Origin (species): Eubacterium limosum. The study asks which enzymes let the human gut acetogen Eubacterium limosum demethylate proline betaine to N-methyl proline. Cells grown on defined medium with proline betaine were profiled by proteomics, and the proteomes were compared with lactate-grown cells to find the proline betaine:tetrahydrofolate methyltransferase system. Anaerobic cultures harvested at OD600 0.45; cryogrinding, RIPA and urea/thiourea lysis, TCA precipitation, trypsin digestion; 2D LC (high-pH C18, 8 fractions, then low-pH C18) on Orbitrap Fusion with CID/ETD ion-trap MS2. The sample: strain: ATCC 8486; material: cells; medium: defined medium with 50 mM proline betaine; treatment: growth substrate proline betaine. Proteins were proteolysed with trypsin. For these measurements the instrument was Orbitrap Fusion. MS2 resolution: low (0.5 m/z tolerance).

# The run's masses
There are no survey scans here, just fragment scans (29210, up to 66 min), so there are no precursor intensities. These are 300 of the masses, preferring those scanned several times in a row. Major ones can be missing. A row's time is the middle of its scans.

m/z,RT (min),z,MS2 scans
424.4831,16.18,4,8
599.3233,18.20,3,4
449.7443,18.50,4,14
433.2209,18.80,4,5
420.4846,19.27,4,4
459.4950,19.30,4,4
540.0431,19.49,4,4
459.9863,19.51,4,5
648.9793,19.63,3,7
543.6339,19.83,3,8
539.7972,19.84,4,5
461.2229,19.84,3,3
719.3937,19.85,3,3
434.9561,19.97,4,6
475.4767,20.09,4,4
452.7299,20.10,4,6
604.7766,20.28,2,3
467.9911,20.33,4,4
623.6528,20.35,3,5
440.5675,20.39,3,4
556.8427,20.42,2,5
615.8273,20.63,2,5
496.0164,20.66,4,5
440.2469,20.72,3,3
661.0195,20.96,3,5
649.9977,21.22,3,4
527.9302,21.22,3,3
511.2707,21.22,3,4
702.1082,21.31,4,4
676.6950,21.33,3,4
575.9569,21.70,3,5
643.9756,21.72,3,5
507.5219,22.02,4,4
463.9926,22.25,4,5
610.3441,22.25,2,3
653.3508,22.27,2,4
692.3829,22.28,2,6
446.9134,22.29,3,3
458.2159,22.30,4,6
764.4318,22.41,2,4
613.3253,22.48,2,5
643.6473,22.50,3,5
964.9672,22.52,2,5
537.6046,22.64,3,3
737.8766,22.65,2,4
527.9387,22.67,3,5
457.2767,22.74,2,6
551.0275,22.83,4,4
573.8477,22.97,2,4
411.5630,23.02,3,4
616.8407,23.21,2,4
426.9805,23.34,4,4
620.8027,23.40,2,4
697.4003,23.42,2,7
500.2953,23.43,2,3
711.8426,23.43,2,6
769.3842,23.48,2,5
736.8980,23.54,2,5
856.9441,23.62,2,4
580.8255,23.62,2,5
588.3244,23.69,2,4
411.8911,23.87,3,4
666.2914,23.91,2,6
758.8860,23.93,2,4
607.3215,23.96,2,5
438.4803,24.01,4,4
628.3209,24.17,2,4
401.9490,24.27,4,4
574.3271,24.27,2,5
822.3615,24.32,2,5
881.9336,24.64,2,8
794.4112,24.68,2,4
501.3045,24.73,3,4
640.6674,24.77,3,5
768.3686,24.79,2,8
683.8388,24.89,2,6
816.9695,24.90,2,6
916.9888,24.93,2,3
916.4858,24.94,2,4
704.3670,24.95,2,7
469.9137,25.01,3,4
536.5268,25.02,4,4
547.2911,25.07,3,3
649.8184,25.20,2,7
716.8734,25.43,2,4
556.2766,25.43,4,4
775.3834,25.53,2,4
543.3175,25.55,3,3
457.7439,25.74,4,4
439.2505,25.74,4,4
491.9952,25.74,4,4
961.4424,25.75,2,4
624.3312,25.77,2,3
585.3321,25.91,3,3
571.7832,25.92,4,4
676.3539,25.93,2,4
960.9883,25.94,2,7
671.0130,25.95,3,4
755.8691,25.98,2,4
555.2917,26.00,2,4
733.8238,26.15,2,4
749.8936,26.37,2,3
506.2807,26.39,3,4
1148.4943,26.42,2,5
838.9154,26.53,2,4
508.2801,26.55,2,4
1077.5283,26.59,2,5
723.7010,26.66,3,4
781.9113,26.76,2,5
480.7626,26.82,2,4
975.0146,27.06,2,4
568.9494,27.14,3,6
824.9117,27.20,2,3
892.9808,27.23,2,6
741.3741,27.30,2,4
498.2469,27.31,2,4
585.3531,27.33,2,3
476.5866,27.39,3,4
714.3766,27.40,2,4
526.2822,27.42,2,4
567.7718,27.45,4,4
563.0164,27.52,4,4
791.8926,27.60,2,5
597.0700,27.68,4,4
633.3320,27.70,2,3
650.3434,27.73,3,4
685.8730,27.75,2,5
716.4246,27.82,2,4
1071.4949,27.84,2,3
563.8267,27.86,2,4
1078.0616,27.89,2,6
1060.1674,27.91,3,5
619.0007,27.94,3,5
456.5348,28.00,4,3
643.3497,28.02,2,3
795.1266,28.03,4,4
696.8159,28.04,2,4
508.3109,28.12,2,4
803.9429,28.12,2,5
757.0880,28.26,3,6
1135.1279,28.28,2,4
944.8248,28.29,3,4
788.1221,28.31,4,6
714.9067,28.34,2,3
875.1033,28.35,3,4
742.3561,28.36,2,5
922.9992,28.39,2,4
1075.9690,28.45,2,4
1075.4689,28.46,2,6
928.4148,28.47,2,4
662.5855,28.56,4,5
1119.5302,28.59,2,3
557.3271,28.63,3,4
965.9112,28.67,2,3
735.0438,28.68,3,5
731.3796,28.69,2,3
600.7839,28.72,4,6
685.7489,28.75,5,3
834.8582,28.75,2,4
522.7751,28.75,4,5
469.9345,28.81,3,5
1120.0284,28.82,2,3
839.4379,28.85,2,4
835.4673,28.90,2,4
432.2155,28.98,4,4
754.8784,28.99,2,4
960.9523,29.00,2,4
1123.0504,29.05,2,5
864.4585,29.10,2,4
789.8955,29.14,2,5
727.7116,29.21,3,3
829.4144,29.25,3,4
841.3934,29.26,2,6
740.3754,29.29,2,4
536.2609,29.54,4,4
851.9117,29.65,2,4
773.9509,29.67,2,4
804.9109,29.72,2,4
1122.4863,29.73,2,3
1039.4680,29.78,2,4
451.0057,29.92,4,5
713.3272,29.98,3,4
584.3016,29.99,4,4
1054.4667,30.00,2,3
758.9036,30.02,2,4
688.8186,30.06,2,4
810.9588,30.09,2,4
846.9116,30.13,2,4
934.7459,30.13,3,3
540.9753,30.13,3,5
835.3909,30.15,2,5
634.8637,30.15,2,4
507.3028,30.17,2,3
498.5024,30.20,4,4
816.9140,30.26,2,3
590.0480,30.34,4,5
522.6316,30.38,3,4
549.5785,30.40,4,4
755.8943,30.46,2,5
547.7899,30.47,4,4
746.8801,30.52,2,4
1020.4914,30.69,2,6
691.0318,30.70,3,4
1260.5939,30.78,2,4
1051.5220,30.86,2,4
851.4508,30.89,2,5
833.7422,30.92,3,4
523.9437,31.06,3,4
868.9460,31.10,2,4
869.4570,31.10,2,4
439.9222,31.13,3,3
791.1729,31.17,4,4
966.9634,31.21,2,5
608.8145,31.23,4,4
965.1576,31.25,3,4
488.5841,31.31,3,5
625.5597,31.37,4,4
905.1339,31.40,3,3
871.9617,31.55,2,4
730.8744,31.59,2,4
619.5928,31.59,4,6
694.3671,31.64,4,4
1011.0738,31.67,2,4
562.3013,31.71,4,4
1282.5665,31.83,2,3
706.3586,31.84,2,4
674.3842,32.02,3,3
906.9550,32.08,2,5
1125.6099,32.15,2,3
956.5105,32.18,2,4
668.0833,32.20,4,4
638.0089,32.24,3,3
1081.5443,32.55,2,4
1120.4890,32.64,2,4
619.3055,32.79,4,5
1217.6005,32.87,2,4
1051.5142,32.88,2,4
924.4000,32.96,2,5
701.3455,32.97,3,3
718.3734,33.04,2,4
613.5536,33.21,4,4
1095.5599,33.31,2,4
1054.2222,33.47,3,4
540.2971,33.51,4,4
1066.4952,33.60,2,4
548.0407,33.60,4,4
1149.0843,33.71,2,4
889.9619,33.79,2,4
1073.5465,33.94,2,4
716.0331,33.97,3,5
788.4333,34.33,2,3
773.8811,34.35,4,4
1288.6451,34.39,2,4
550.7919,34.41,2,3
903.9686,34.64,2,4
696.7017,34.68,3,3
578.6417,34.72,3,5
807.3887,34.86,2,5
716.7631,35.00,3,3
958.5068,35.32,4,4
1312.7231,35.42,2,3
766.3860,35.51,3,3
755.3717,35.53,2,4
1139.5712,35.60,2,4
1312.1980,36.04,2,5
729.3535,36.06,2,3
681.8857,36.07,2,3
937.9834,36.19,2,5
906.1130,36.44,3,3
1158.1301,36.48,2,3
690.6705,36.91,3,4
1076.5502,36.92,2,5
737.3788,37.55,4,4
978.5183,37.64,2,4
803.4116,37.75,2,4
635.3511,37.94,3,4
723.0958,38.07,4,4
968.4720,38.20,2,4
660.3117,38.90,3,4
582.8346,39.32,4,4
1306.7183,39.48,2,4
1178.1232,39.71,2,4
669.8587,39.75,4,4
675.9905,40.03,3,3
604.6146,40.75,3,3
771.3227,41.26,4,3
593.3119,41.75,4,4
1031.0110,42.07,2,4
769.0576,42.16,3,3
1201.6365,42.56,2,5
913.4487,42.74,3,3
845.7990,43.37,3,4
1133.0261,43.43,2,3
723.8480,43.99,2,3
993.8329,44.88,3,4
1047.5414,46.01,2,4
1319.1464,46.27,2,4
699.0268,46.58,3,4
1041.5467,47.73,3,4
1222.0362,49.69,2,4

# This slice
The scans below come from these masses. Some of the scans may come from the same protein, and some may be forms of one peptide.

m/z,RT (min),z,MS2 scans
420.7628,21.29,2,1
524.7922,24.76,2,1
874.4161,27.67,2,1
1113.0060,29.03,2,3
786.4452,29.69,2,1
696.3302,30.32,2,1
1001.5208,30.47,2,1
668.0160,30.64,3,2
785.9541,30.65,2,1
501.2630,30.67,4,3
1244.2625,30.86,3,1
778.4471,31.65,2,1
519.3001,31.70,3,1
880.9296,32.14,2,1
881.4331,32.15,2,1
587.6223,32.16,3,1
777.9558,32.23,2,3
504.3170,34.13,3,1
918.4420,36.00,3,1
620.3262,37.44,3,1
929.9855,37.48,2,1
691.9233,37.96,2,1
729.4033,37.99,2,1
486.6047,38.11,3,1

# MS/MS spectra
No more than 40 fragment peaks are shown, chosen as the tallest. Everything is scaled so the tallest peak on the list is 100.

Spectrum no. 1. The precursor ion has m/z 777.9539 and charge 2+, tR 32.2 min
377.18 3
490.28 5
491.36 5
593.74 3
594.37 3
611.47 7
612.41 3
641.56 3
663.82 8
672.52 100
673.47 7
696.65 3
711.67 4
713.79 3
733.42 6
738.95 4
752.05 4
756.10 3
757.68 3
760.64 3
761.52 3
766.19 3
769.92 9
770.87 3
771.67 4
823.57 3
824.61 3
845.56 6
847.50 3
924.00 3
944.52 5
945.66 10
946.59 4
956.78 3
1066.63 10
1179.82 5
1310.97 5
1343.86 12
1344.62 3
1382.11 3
Peak identities:
- 377.18: y3
- 490.28: y4
- 845.56: y8
- 944.52: y9
- 611.47: b6
- 823.57: b8
- 769.92: p-NH3++
- 612.41: b6 M+1
Best candidate: VIPTTVVINGALMAR (0.90)
Source protein: DUF1667 domain-containing protein (B2M23_13980, A0A0U3FDK3)

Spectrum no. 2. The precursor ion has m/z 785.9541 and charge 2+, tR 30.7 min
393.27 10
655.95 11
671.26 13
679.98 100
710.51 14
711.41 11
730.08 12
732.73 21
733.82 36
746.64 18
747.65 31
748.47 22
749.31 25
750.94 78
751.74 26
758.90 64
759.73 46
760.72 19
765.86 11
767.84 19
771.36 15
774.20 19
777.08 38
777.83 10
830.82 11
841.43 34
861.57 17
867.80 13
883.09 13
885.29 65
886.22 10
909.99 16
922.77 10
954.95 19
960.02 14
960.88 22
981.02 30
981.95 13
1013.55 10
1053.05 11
Peak identities:
- 861.57: y8
- 679.98: y13++
- 710.51: b7
- 393.27: y3 or b4-H2O
- 777.08: p-H2O++
Best candidate: VIPTTVVINGALM[Oxidation]AR (0.90)
Source protein: DUF1667 domain-containing protein (B2M23_13980, A0A0U3FDK3)

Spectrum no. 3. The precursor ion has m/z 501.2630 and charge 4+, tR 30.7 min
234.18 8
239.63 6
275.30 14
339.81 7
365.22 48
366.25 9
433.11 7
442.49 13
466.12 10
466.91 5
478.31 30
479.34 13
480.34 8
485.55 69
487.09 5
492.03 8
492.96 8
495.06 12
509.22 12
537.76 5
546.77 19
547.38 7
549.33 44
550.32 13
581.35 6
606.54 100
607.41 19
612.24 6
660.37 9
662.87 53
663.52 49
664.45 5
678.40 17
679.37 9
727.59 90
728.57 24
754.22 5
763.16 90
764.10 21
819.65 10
Peak identities:
- 234.18: y2
- 365.22: y3
- 478.31: y4
- 239.63: y4++
- 549.33: y5
- 275.30: y5++
- 678.40: y6
- 339.81: y6++
- 606.54: b10++
- 662.87: b11++
- 442.49: b11+++
- 727.59: b12++
- 485.55: b12+++
- 763.16: b13++
- 509.22: b13+++
- 819.65: b14++
- 546.77: b14+++
- 660.37: y6-H2O
- 581.35: b5-NH3
- 366.25: y3 M+1
- 479.34: y4 M+1
- 550.32: y5 M+1
- 679.37: y6 M+1
Best candidate: LKEINEHFEALEAIMSK (0.99)
Source protein: Uncharacterized protein (B2M23_14905, A0AAC9W3J8)

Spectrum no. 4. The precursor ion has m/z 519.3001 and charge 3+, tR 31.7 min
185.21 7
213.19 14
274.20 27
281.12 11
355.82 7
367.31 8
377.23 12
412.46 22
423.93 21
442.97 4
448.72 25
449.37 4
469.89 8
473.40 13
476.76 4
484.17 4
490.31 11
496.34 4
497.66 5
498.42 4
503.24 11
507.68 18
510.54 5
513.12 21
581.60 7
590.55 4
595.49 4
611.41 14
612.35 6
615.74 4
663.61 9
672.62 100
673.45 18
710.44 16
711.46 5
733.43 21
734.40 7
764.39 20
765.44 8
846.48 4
Relative to scan 1, the neutral mass is about 0.99 Da heavier. The peaks in common include scan 1's b6, y3 and y4.
Peak identities:
- 377.23: y3
- 490.31: y4
- 281.12: y5++
- 733.43: y7
- 367.31: y7++
- 846.48: y8
- 423.93: y8++
- 473.40: y9++
- 672.62: y13++
- 213.19: b2
- 611.41: b6
- 710.44: b7
- 355.82: b7++
- 412.46: b8++
- 469.89: b9++
- 590.55: b12++
- 663.61: y13-H2O++
- 185.21: a2
- 612.35: b6 M+1
- 711.46: b7 M+1
- 734.40: y7 M+1
Best candidate: VIPTTVVIN[Deamidated]GALMAR (0.98)
Source protein: DUF1667 domain-containing protein (B2M23_13980, A0A0U3FDK3)

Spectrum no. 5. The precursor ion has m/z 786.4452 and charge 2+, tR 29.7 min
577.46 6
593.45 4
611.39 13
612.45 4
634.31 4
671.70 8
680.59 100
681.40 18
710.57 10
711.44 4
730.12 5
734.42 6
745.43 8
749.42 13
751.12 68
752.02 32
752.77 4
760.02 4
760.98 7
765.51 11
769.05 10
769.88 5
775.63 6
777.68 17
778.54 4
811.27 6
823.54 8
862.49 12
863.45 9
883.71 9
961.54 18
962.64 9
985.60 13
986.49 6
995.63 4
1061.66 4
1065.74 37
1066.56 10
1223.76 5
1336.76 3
Relative to scan 4, the neutral mass is about 16.00 Da heavier. Recurring here: that scan's b6 and b7. Shifted by that mass, divided by the ion's charge: that scan's y7 to 749.42, y8 to 862.49, y13++ to 680.59.
Peak identities:
- 577.46: y5
- 634.31: y6
- 749.42: y7
- 862.49: y8
- 961.54: y9
- 680.59: y13++
- 611.39: b6
- 710.57: b7
- 823.54: b8
- 995.63: b10
- 593.45: b6-H2O
- 777.68: p-H2O++
- 612.45: b6 M+1
- 711.44: b7 M+1
- 863.45: y8 M+1
- 962.64: y9 M+1
Best candidate: VIPTTVVIN[Deamidated]GALM[Oxidation]AR (0.95)
Source protein: DUF1667 domain-containing protein (B2M23_13980, A0A0U3FDK3)

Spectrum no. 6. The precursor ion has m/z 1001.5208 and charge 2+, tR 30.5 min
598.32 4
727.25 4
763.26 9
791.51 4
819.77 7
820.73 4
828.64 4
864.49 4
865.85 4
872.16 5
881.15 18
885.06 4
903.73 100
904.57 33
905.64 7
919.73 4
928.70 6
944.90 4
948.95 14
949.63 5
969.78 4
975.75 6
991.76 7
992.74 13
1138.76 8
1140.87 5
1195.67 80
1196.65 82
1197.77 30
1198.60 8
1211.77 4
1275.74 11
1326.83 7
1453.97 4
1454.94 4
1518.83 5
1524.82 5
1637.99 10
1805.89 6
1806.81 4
Peak identities:
- 791.51: y7
- 991.76: y9
- 1138.76: y10
- 1275.74: y11
- 1518.83: y13
- 881.15: y15++
- 598.32: b5
- 864.49: b7
- 1140.87: b9
- 1211.77: b10
- 1453.97: b12
- 1524.82: b13
- 763.26: b13++
- 1637.99: b14
- 928.70: b16++
- 872.16: y15-H2O++
- 992.74: p-H2O++
- 1454.94: b12 M+1
Best candidate: LKEINEHFEALEAIMSK (0.99)
Source protein: Uncharacterized protein (B2M23_14905, A0AAC9W3J8)

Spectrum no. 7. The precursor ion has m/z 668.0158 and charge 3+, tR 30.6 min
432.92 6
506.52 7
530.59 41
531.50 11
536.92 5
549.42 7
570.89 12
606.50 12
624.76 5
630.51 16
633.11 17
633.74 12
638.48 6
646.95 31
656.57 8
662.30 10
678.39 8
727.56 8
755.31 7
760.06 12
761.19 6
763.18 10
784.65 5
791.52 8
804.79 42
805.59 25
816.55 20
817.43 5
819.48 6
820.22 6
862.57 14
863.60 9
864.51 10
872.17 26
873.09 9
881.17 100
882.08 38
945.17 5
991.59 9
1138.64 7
The same neutral mass as scan 6, in a different charge state and at about the same time. Shared peaks include scan 6's b7, b13++, y7, y9, y10 and y15++.
Peak identities:
- 549.42: y5
- 678.39: y6
- 791.52: y7
- 862.57: y8
- 991.59: y9
- 1138.64: y10
- 638.48: y11++
- 760.06: y13++
- 816.55: y14++
- 881.17: y15++
- 945.17: y16++
- 864.51: b7
- 432.92: b7++
- 506.52: b8++
- 570.89: b9++
- 606.50: b10++
- 763.18: b13++
- 819.48: b14++
- 872.17: y15-H2O++
- 727.56: b12++ or b6
- 662.30: p-H2O+++
- 863.60: y8 M+1
Best candidate: LKEINEHFEALEAIMSK (0.99)
Source protein: Uncharacterized protein (B2M23_14905, A0AAC9W3J8)

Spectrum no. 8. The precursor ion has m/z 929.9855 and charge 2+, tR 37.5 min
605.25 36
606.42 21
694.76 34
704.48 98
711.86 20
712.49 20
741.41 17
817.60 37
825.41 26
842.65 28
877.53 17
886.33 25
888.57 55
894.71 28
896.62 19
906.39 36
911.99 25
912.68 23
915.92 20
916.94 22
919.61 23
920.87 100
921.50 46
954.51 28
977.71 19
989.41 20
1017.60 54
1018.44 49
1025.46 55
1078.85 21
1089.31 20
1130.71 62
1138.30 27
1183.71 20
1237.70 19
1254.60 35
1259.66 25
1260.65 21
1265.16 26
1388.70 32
Peak identities:
- 605.25: y5
- 704.48: y6
- 817.60: y7
- 888.57: y8
- 1017.60: y9
- 1130.71: y10
- 1259.66: y11
- 1388.70: y12
- 694.76: y12++
- 842.65: b7
- 1254.60: b11
- 712.49: b6-NH3
- 825.41: b7-NH3
- 954.51: b8-NH3
- 1237.70: b11-NH3
- 920.87: p-H2O++
- 1260.65: y11 M+1
Best candidate: QLTQEEIEAIVDETIK (0.99)
Source protein: Aspartyl-tRNA amidotransferase (B2M23_12265, A0A0U3EDA4)

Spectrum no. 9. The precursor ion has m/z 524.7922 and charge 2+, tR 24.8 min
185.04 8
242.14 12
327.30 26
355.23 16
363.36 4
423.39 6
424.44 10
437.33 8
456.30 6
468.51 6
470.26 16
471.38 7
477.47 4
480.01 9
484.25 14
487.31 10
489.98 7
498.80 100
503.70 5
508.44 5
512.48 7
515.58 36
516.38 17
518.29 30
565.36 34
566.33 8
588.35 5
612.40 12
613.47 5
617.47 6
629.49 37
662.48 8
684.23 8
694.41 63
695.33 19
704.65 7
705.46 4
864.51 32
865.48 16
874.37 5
Peak identities:
- 437.33: y3
- 508.44: y4
- 565.36: y5
- 694.41: y6
- 864.51: y8
- 468.51: y9++
- 185.04: b2
- 242.14: b3
- 355.23: b4
- 484.25: b5
- 612.40: b7
- 874.37: b9
- 327.30: a4
- 456.30: a5
- 515.58: p-H2O++
- 566.33: y5 M+1
- 613.47: b7 M+1
- 695.33: y6 M+1
- 865.48: y8 M+1
Best candidate: LAGIEGAYVR (0.99)
Source protein: ATPase (B2M23_18740, A0A0U3FFA0)

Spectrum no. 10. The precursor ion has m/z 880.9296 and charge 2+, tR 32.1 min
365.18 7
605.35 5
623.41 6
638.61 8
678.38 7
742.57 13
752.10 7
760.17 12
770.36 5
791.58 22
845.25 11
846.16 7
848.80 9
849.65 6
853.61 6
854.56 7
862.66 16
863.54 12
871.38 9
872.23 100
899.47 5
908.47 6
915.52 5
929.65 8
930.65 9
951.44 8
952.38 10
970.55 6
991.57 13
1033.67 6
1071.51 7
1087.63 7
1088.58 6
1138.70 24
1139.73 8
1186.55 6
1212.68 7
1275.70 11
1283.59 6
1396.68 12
Compared with scan 7, this peptide measures about 241.18 Da lighter. The peaks in common include that scan's y6, y7, y8, y9, y10, y11++ and y13++. Shifted by that mass: that scan's b7 to 623.41 (b5 here).
Peak identities:
- 365.18: y3
- 678.38: y6
- 791.58: y7
- 862.66: y8
- 991.57: y9
- 1138.70: y10
- 1275.70: y11
- 638.61: y11++
- 760.17: y13++
- 623.41: b5
- 770.36: b6
- 899.47: b7
- 970.55: b8
- 1212.68: b10
- 1283.59: b11
- 1396.68: b12
- 605.35: b5-H2O
- 952.38: b8-H2O
- 742.57: a6
- 872.23: p-H2O++
- 863.54: y8 M+1
- 1139.73: y10 M+1
Best candidate: EINEHFEALEAIMSK (0.99)
Source protein: Uncharacterized protein (B2M23_14905, A0AAC9W3J8)

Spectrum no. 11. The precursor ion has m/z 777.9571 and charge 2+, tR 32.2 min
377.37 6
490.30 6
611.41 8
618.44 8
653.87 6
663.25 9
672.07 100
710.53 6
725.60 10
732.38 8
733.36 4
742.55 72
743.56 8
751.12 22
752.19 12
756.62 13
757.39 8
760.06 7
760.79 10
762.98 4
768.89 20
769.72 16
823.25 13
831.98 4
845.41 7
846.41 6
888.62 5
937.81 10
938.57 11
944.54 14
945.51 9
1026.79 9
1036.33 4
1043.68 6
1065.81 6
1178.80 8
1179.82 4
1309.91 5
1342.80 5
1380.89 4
The same precursor as scan 1 and at about the same time. Shared peaks include scan 1's b6, y3, y4, y8 and y9.
Peak identities:
- 377.37: y3
- 490.30: y4
- 618.44: y6
- 732.38: y7
- 845.41: y8
- 944.54: y9
- 1043.68: y10
- 1342.80: y13
- 672.07: y13++
- 611.41: b6
- 710.53: b7
- 937.81: b9
- 1065.81: b11
- 1178.80: b12
- 1309.91: b13
- 1380.89: b14
- 768.89: p-H2O++
- 733.36: y7 M+1
- 945.51: y9 M+1
- 1179.82: b12 M+1
Best candidate: VIPTTVVINGALMAR (0.99)
Source protein: DUF1667 domain-containing protein (B2M23_13980, A0A0U3FDK3)

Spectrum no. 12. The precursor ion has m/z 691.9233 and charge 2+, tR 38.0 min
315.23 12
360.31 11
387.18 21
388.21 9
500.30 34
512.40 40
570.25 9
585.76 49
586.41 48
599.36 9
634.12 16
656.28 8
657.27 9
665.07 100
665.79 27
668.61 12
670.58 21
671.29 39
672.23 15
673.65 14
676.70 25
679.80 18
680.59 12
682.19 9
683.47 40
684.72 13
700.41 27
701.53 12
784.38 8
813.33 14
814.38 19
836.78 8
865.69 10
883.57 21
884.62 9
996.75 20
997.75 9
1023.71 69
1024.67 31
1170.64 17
Peak identities:
- 387.18: y3
- 500.30: y4
- 599.36: y5
- 700.41: y6
- 1023.71: y9
- 512.40: y9++
- 1170.64: y10
- 585.76: y10++
- 360.31: b3
- 570.25: b5
- 784.38: b7
- 883.57: b8
- 996.75: b9
- 701.53: y6 M+1
- 884.62: b8 M+1
- 997.75: b9 M+1
- 1024.67: y9 M+1
Best candidate: VLFPLITVIPDR (0.99)
Source protein: ATPase (B2M23_18740, A0A0U3FFA0)

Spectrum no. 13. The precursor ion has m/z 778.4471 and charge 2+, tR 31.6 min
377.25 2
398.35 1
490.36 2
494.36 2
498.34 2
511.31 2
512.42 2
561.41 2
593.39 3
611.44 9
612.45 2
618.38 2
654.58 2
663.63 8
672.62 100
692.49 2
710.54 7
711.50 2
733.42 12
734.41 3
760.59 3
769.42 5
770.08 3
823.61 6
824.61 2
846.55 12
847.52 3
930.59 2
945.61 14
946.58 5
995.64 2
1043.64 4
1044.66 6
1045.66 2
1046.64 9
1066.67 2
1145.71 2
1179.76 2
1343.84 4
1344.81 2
The same neutral mass as scan 4, at another charge and at about the same time. Recurring here: that scan's b6, b7, y3, y4, y7, y8 and y13++.
Peak identities:
- 377.25: y3
- 490.36: y4
- 561.41: y5
- 618.38: y6
- 733.42: y7
- 846.55: y8
- 945.61: y9
- 1044.66: y10
- 1343.84: y13
- 672.62: y13++
- 512.42: b5
- 611.44: b6
- 710.54: b7
- 823.61: b8
- 995.64: b10
- 1066.67: b11
- 1179.76: b12
- 663.63: y13-H2O++
- 494.36: b5-H2O
- 593.39: b6-H2O
- 692.49: b7-H2O
- 612.45: b6 M+1
- 711.50: b7 M+1
- 734.41: y7 M+1
- 824.61: b8 M+1
- 847.52: y8 M+1
- 946.58: y9 M+1
- 1045.66: y10 M+1
- 1344.81: y13 M+1
Best candidate: VIPTTVVIN[Deamidated]GALMAR (0.98)
Source protein: DUF1667 domain-containing protein (B2M23_13980, A0A0U3FDK3)

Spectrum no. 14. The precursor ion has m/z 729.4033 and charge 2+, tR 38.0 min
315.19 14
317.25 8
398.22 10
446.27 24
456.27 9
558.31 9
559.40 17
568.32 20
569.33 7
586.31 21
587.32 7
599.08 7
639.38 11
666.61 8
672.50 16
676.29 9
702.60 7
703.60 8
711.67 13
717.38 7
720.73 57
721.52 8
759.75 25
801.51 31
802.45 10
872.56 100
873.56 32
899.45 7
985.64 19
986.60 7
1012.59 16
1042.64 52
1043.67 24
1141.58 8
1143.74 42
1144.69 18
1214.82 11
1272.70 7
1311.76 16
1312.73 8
Peak identities:
- 317.25: y3
- 446.27: y4
- 559.40: y5
- 672.50: y6
- 801.51: y7
- 872.56: y8
- 985.64: y9
- 1042.64: y10
- 1143.74: y11
- 1214.82: y12
- 315.19: b3
- 586.31: b6
- 899.45: b9
- 1012.59: b10
- 1141.58: b11
- 1311.76: b13
- 599.08: y12-H2O++
- 398.22: b4-H2O
- 456.27: b5-NH3
- 568.32: b6-H2O
- 639.38: b7-H2O
- 558.31: a6
- 720.73: p-H2O++
- 587.32: b6 M+1
- 802.45: y7 M+1
- 873.56: y8 M+1
- 986.60: y9 M+1
- 1043.67: y10 M+1
- 1144.69: y11 M+1
- 1312.73: b13 M+1
Best candidate: WGATGIAEILEAVK (0.99)
Source protein: Uncharacterized protein (B2M23_14905, A0AAC9W3J8)

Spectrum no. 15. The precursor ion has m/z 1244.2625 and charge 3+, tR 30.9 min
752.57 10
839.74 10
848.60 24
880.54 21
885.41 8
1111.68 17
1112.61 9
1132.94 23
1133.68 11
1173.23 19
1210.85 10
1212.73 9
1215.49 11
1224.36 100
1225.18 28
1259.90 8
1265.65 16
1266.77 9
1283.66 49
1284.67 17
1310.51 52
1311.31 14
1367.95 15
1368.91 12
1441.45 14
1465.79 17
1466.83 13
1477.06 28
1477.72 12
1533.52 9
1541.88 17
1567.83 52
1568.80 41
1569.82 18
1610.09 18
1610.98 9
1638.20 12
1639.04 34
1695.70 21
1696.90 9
Peak identities: no assignments
Best candidate: no peptide assigned

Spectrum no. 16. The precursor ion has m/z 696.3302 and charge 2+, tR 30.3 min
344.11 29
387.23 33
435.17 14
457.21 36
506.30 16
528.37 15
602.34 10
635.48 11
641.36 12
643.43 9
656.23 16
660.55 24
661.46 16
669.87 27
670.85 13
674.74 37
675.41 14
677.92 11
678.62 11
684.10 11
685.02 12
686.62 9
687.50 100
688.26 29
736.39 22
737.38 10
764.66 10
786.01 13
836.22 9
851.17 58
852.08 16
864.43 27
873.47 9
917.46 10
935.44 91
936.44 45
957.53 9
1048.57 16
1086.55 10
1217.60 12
Peak identities:
- 435.17: y3
- 506.30: y4
- 736.39: y6
- 864.43: y7
- 935.44: y8
- 1048.57: y9
- 344.11: b3
- 457.21: b4
- 528.37: b5
- 656.23: b6
- 957.53: b9
- 1086.55: b10
- 1217.60: b11
- 917.46: y8-H2O
- 687.50: p-H2O++
- 737.38: y6 M+1
- 936.44: y8 M+1
Best candidate: DDLIAQTEAEMR (0.99)
Source protein: Aspartyl-tRNA amidotransferase (B2M23_12265, A0A0U3EDA4)

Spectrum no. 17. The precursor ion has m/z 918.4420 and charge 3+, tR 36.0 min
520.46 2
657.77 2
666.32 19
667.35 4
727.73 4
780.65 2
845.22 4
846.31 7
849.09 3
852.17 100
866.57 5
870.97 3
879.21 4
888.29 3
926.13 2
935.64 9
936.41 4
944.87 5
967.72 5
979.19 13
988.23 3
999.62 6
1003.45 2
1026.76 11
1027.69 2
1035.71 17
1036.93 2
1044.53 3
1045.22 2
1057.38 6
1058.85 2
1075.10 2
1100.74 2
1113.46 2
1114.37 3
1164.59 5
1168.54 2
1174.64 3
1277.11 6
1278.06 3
Peak identities:
- 666.32: y5
- 866.57: y7
- 999.62: y17++
- 1113.46: y19++
- 1277.11: y22++
- 852.17: y22+++
- 870.97: b16++
- 988.23: b18++
- 1044.53: b19++
- 1174.64: b21++
- 935.64: b17-H2O++
- 979.19: b18-H2O++
- 1035.71: b19-H2O++
- 667.35: y5 M+1
Best candidate: LSPETLDALNAFHDESFSIPYC[Carbamidomethyl]VK (0.90)
Source protein: Uncharacterized protein (B2M23_14905, A0AAC9W3J8)

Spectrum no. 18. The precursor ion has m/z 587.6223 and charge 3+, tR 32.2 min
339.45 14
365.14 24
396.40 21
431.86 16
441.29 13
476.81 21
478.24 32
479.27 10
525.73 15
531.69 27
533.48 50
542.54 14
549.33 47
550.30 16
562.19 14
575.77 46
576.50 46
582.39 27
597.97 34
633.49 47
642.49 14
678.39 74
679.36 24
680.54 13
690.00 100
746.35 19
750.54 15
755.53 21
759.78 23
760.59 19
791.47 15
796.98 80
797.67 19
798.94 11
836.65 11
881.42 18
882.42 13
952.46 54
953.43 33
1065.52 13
Same neutral mass as scan 10, at another charge and at about the same time. Recurring here: that scan's y3, y6, y7 and y13++.
Peak identities:
- 365.14: y3
- 478.24: y4
- 549.33: y5
- 678.39: y6
- 791.47: y7
- 396.40: y7++
- 431.86: y8++
- 759.78: y13++
- 542.54: b9++
- 642.49: b11++
- 881.42: b7-H2O
- 441.29: b7-H2O++
- 476.81: b8-H2O++
- 1065.52: b9-H2O
- 533.48: b9-H2O++
- 597.97: b10-H2O++
- 633.49: b11-H2O++
- 690.00: b12-H2O++
- 755.53: b13-H2O++
- 798.94: b14-H2O++
- 479.27: y4 M+1
- 550.30: y5 M+1
- 679.36: y6 M+1
- 882.42: b7-H2O M+1
Best candidate: EINEHFEALEAIMSK (0.99)
Source protein: Uncharacterized protein (B2M23_14905, A0AAC9W3J8)

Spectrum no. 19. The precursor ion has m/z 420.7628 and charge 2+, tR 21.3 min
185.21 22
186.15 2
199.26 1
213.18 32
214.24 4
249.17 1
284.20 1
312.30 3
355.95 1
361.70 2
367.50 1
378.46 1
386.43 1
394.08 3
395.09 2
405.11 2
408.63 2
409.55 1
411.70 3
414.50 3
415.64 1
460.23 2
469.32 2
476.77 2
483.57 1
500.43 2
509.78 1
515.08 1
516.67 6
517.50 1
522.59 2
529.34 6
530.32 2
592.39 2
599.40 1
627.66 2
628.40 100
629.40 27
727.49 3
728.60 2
Peak identities:
- 529.34: y5
- 628.40: y6
- 727.49: y7
- 213.18: b2
- 312.30: b3
- 185.21: a2
- 411.70: p-H2O++
- 530.32: y5 M+1
- 629.40: y6 M+1
- 728.60: y7 M+1
Best candidate: IVVDAPVK (0.55); or IVVPVEGK (0.10); or something else (0.35)
Another sequence also explains some of the peaks.
Source protein: DUF1667 domain-containing protein (B2M23_13980, A0A0U3FDK3), if the peptide is right

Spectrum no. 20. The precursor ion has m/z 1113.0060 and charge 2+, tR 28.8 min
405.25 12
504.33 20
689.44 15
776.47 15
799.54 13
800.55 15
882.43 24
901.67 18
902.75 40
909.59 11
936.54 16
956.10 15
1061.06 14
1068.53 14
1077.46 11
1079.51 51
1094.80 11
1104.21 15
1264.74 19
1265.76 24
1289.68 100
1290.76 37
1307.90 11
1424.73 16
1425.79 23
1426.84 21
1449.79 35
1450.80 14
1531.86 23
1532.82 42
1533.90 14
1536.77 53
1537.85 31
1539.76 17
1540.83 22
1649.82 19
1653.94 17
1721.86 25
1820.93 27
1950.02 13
Peak identities:
- 405.25: y3
- 504.33: y4
- 1079.51: y9
- 1289.68: y11
- 1449.79: y12
- 1536.77: y13
- 1649.82: y14
- 956.10: y16++
- 689.44: b6
- 776.47: b7
- 936.54: b8
- 1721.86: b15
- 1820.93: b16
- 1950.02: b17
- 1104.21: p-H2O++
- 1290.76: y11 M+1
- 1450.80: y12 M+1
- 1537.85: y13 M+1
Best candidate: TNVTC[Carbamidomethyl]ISC[Carbamidomethyl]PLGC[Carbamidomethyl]QMVVEEK (0.99)
Source protein: DUF1667 domain-containing protein (B2M23_13980, A0A0U3FDK3)

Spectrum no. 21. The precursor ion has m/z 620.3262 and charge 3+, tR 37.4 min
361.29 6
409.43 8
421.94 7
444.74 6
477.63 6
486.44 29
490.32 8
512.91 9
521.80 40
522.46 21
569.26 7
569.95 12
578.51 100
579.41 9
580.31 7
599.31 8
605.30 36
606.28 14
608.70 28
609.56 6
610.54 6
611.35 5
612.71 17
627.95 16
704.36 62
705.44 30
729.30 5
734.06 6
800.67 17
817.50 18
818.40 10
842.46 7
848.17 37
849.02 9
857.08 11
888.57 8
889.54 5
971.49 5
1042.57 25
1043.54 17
The same neutral mass as scan 8, at another charge and at about the same time. The peaks in common include scan 8's b7, y5, y6, y7 and y8.
Peak identities:
- 361.29: y3
- 490.32: y4
- 605.30: y5
- 704.36: y6
- 817.50: y7
- 409.43: y7++
- 888.57: y8
- 444.74: y8++
- 729.30: b6
- 842.46: b7
- 971.49: b8
- 486.44: b8++
- 1042.57: b9
- 521.80: b9++
- 578.51: b10++
- 627.95: b11++
- 512.91: b9-H2O++
- 569.26: b10-H2O++
- 848.17: b15-H2O++
- 800.67: b14++ or y14-H2O++
- 857.08: b15++ or y15-H2O++
- 606.28: y5 M+1
- 705.44: y6 M+1
- 818.40: y7 M+1
- 889.54: y8 M+1
- 1043.54: b9 M+1
Best candidate: QLTQEEIEAIVDETIK (0.99)
Source protein: Aspartyl-tRNA amidotransferase (B2M23_12265, A0A0U3EDA4)

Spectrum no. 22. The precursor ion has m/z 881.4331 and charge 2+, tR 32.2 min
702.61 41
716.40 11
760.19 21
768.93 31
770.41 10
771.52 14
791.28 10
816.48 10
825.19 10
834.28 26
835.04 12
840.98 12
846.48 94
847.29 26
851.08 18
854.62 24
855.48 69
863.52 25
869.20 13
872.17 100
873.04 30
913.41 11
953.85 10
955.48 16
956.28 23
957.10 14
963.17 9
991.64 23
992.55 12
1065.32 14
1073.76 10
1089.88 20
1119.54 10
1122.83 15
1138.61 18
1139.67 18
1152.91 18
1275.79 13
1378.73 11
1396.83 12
Peak identities:
- 991.64: y9
- 1138.61: y10
- 1275.79: y11
- 760.19: y13++
- 816.48: y14++
- 770.41: b6
- 1396.83: b12
- 1378.73: b12-H2O
- 872.17: p-H2O++
- 992.55: y9 M+1
Best candidate: EINEHFEALEAIMSK isolated at M+1 (0.99)
Source protein: Uncharacterized protein (B2M23_14905, A0AAC9W3J8)

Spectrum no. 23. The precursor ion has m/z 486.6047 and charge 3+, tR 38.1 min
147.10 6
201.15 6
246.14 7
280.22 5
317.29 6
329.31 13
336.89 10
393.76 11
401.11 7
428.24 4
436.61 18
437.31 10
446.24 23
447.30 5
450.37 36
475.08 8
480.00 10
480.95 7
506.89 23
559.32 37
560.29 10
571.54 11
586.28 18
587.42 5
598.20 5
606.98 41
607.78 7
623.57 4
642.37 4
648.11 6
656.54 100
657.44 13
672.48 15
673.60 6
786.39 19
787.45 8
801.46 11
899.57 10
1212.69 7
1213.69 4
Same neutral mass as scan 14, at another charge and at about the same time. Recurring here: that scan's b6, b9, y3, y4, y5, y6 and y7.
Peak identities:
- 147.10: y1
- 246.14: y2
- 317.29: y3
- 446.24: y4
- 559.32: y5
- 280.22: y5++
- 672.48: y6
- 336.89: y6++
- 801.46: y7
- 401.11: y7++
- 436.61: y8++
- 586.28: b6
- 329.31: b7++
- 786.39: b8
- 393.76: b8++
- 899.57: b9
- 450.37: b9++
- 506.89: b10++
- 571.54: b11++
- 1212.69: b12
- 606.98: b12++
- 656.54: b13++
- 447.30: y4 M+1
- 560.29: y5 M+1
- 587.42: b6 M+1
- 673.60: y6 M+1
- 787.45: b8 M+1
- 1213.69: b12 M+1
Best candidate: WGATGIAEILEAVK (0.99)
Source protein: Uncharacterized protein (B2M23_14905, A0AAC9W3J8)

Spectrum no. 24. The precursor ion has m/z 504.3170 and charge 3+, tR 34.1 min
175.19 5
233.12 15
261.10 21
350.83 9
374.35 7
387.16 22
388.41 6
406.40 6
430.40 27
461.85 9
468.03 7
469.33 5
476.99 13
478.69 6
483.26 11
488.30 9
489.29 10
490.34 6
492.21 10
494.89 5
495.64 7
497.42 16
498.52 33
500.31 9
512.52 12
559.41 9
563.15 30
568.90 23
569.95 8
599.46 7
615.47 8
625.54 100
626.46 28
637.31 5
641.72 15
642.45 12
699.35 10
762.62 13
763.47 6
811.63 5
Compared with scan 12, this peptide measures about 128.10 Da heavier. The peaks in common include that scan's y3, y4, y5 and y9++. Moved by the same mass: that scan's b3 to 488.30 (b4 here).
Peak identities:
- 175.19: y1
- 387.16: y3
- 500.31: y4
- 599.46: y5
- 350.83: y6++
- 512.52: y9++
- 642.45: y11++
- 488.30: b4
- 811.63: b7
- 406.40: b7++
- 563.15: b10++
- 483.26: y4-NH3
- 497.42: b9-H2O++
- 498.52: p-H2O+++
Best candidate: KVLFPLITVIPDR (0.99)
Source protein: ATPase (B2M23_18740, A0A0U3FFA0)

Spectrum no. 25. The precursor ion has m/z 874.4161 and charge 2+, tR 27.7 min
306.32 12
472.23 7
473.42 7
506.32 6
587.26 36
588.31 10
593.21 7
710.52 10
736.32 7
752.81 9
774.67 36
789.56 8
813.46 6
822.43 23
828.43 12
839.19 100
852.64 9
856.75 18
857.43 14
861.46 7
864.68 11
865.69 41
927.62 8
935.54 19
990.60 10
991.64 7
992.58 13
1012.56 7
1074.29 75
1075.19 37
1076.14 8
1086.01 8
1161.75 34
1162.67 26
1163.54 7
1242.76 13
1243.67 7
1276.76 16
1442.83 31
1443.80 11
Compared with scan 16, the neutral mass is about 356.17 Da heavier. Recurring here: that scan's y4, y6, y7 and y8. Moved by the same mass: scan 16's b4 to 813.46 (b7 here), b6 to 1012.56 (b9 here), b10 to 1442.83 (b13 here).
Peak identities:
- 306.32: y2
- 506.32: y4
- 736.32: y6
- 864.68: y7
- 935.54: y8
- 1161.75: y10
- 1276.76: y11
- 774.67: y13++
- 839.19: y14++
- 472.23: b4
- 587.26: b5
- 813.46: b7
- 1012.56: b9
- 1242.76: b11
- 1442.83: b13
- 865.69: p-H2O++
- 588.31: b5 M+1
- 1162.67: y10 M+1
- 1243.67: b11 M+1
- 1443.80: b13 M+1
Best candidate: AERDDLIAQTEAEMR (0.99)
Source protein: Aspartyl-tRNA amidotransferase (B2M23_12265, A0A0U3EDA4)

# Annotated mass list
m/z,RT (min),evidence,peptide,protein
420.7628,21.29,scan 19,IVVDAPVK (uncertain),"DUF1667 domain-containing protein (A0A0U3FDK3), if the peptide is right"
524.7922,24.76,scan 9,LAGIEGAYVR,ATPase (A0A0U3FFA0)
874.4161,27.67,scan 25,AERDDLIAQTEAEMR,Aspartyl-tRNA amidotransferase (A0A0U3EDA4)
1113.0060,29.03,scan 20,TNVTC[Carbamidomethyl]ISC[Carbamidomethyl]PLGC[Carbamidomethyl]QMVVEEK,DUF1667 domain-containing protein (A0A0U3FDK3)
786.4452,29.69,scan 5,VIPTTVVIN[Deamidated]GALM[Oxidation]AR,DUF1667 domain-containing protein (A0A0U3FDK3)
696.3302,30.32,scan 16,DDLIAQTEAEMR,Aspartyl-tRNA amidotransferase (A0A0U3EDA4)
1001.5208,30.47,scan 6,LKEINEHFEALEAIMSK,Uncharacterized protein (A0AAC9W3J8)
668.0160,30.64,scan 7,LKEINEHFEALEAIMSK,Uncharacterized protein (A0AAC9W3J8)
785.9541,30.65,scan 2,VIPTTVVINGALM[Oxidation]AR,DUF1667 domain-containing protein (A0A0U3FDK3)
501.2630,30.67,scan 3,LKEINEHFEALEAIMSK,Uncharacterized protein (A0AAC9W3J8)
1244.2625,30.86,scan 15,not assigned,-
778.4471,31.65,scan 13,VIPTTVVIN[Deamidated]GALMAR,DUF1667 domain-containing protein (A0A0U3FDK3)
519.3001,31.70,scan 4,VIPTTVVIN[Deamidated]GALMAR,DUF1667 domain-containing protein (A0A0U3FDK3)
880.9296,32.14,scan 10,EINEHFEALEAIMSK,Uncharacterized protein (A0AAC9W3J8)
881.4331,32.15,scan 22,EINEHFEALEAIMSK isolated at M+1,Uncharacterized protein (A0AAC9W3J8)
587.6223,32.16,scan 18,EINEHFEALEAIMSK,Uncharacterized protein (A0AAC9W3J8)
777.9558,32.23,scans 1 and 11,VIPTTVVINGALMAR,DUF1667 domain-containing protein (A0A0U3FDK3)
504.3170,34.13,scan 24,KVLFPLITVIPDR,ATPase (A0A0U3FFA0)
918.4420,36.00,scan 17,LSPETLDALNAFHDESFSIPYC[Carbamidomethyl]VK,Uncharacterized protein (A0AAC9W3J8)
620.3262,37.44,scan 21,QLTQEEIEAIVDETIK,Aspartyl-tRNA amidotransferase (A0A0U3EDA4)
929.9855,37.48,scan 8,QLTQEEIEAIVDETIK,Aspartyl-tRNA amidotransferase (A0A0U3EDA4)
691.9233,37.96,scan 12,VLFPLITVIPDR,ATPase (A0A0U3FFA0)
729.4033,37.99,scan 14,WGATGIAEILEAVK,Uncharacterized protein (A0AAC9W3J8)
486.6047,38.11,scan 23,WGATGIAEILEAVK,Uncharacterized protein (A0AAC9W3J8)

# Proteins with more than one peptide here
- Scans 1, 2, 4, 5, 11, 13 and 20: 2 peptides of DUF1667 domain-containing protein (B2M23_13980, A0A0U3FDK3). These scans cover residues 3-21 and 49-63 of its 119 residues. Scan 19 may belong here too.
- Scans 3, 6, 7, 10, 14, 17, 18, 22 and 23: 4 peptides of Uncharacterized protein (B2M23_14905, A0AAC9W3J8). These scans cover residues 11-65 of its 68 residues.
- Scans 8, 16, 21 and 25: 3 peptides of Aspartyl-tRNA amidotransferase (B2M23_12265, A0A0U3EDA4). These scans cover residues 70-84 and 93-108 of its 147 residues.
- Scans 9, 12 and 24: 3 peptides of ATPase (B2M23_18740, A0A0U3FFA0). These scans cover residues 18-27 and 68-80 of its 100 residues.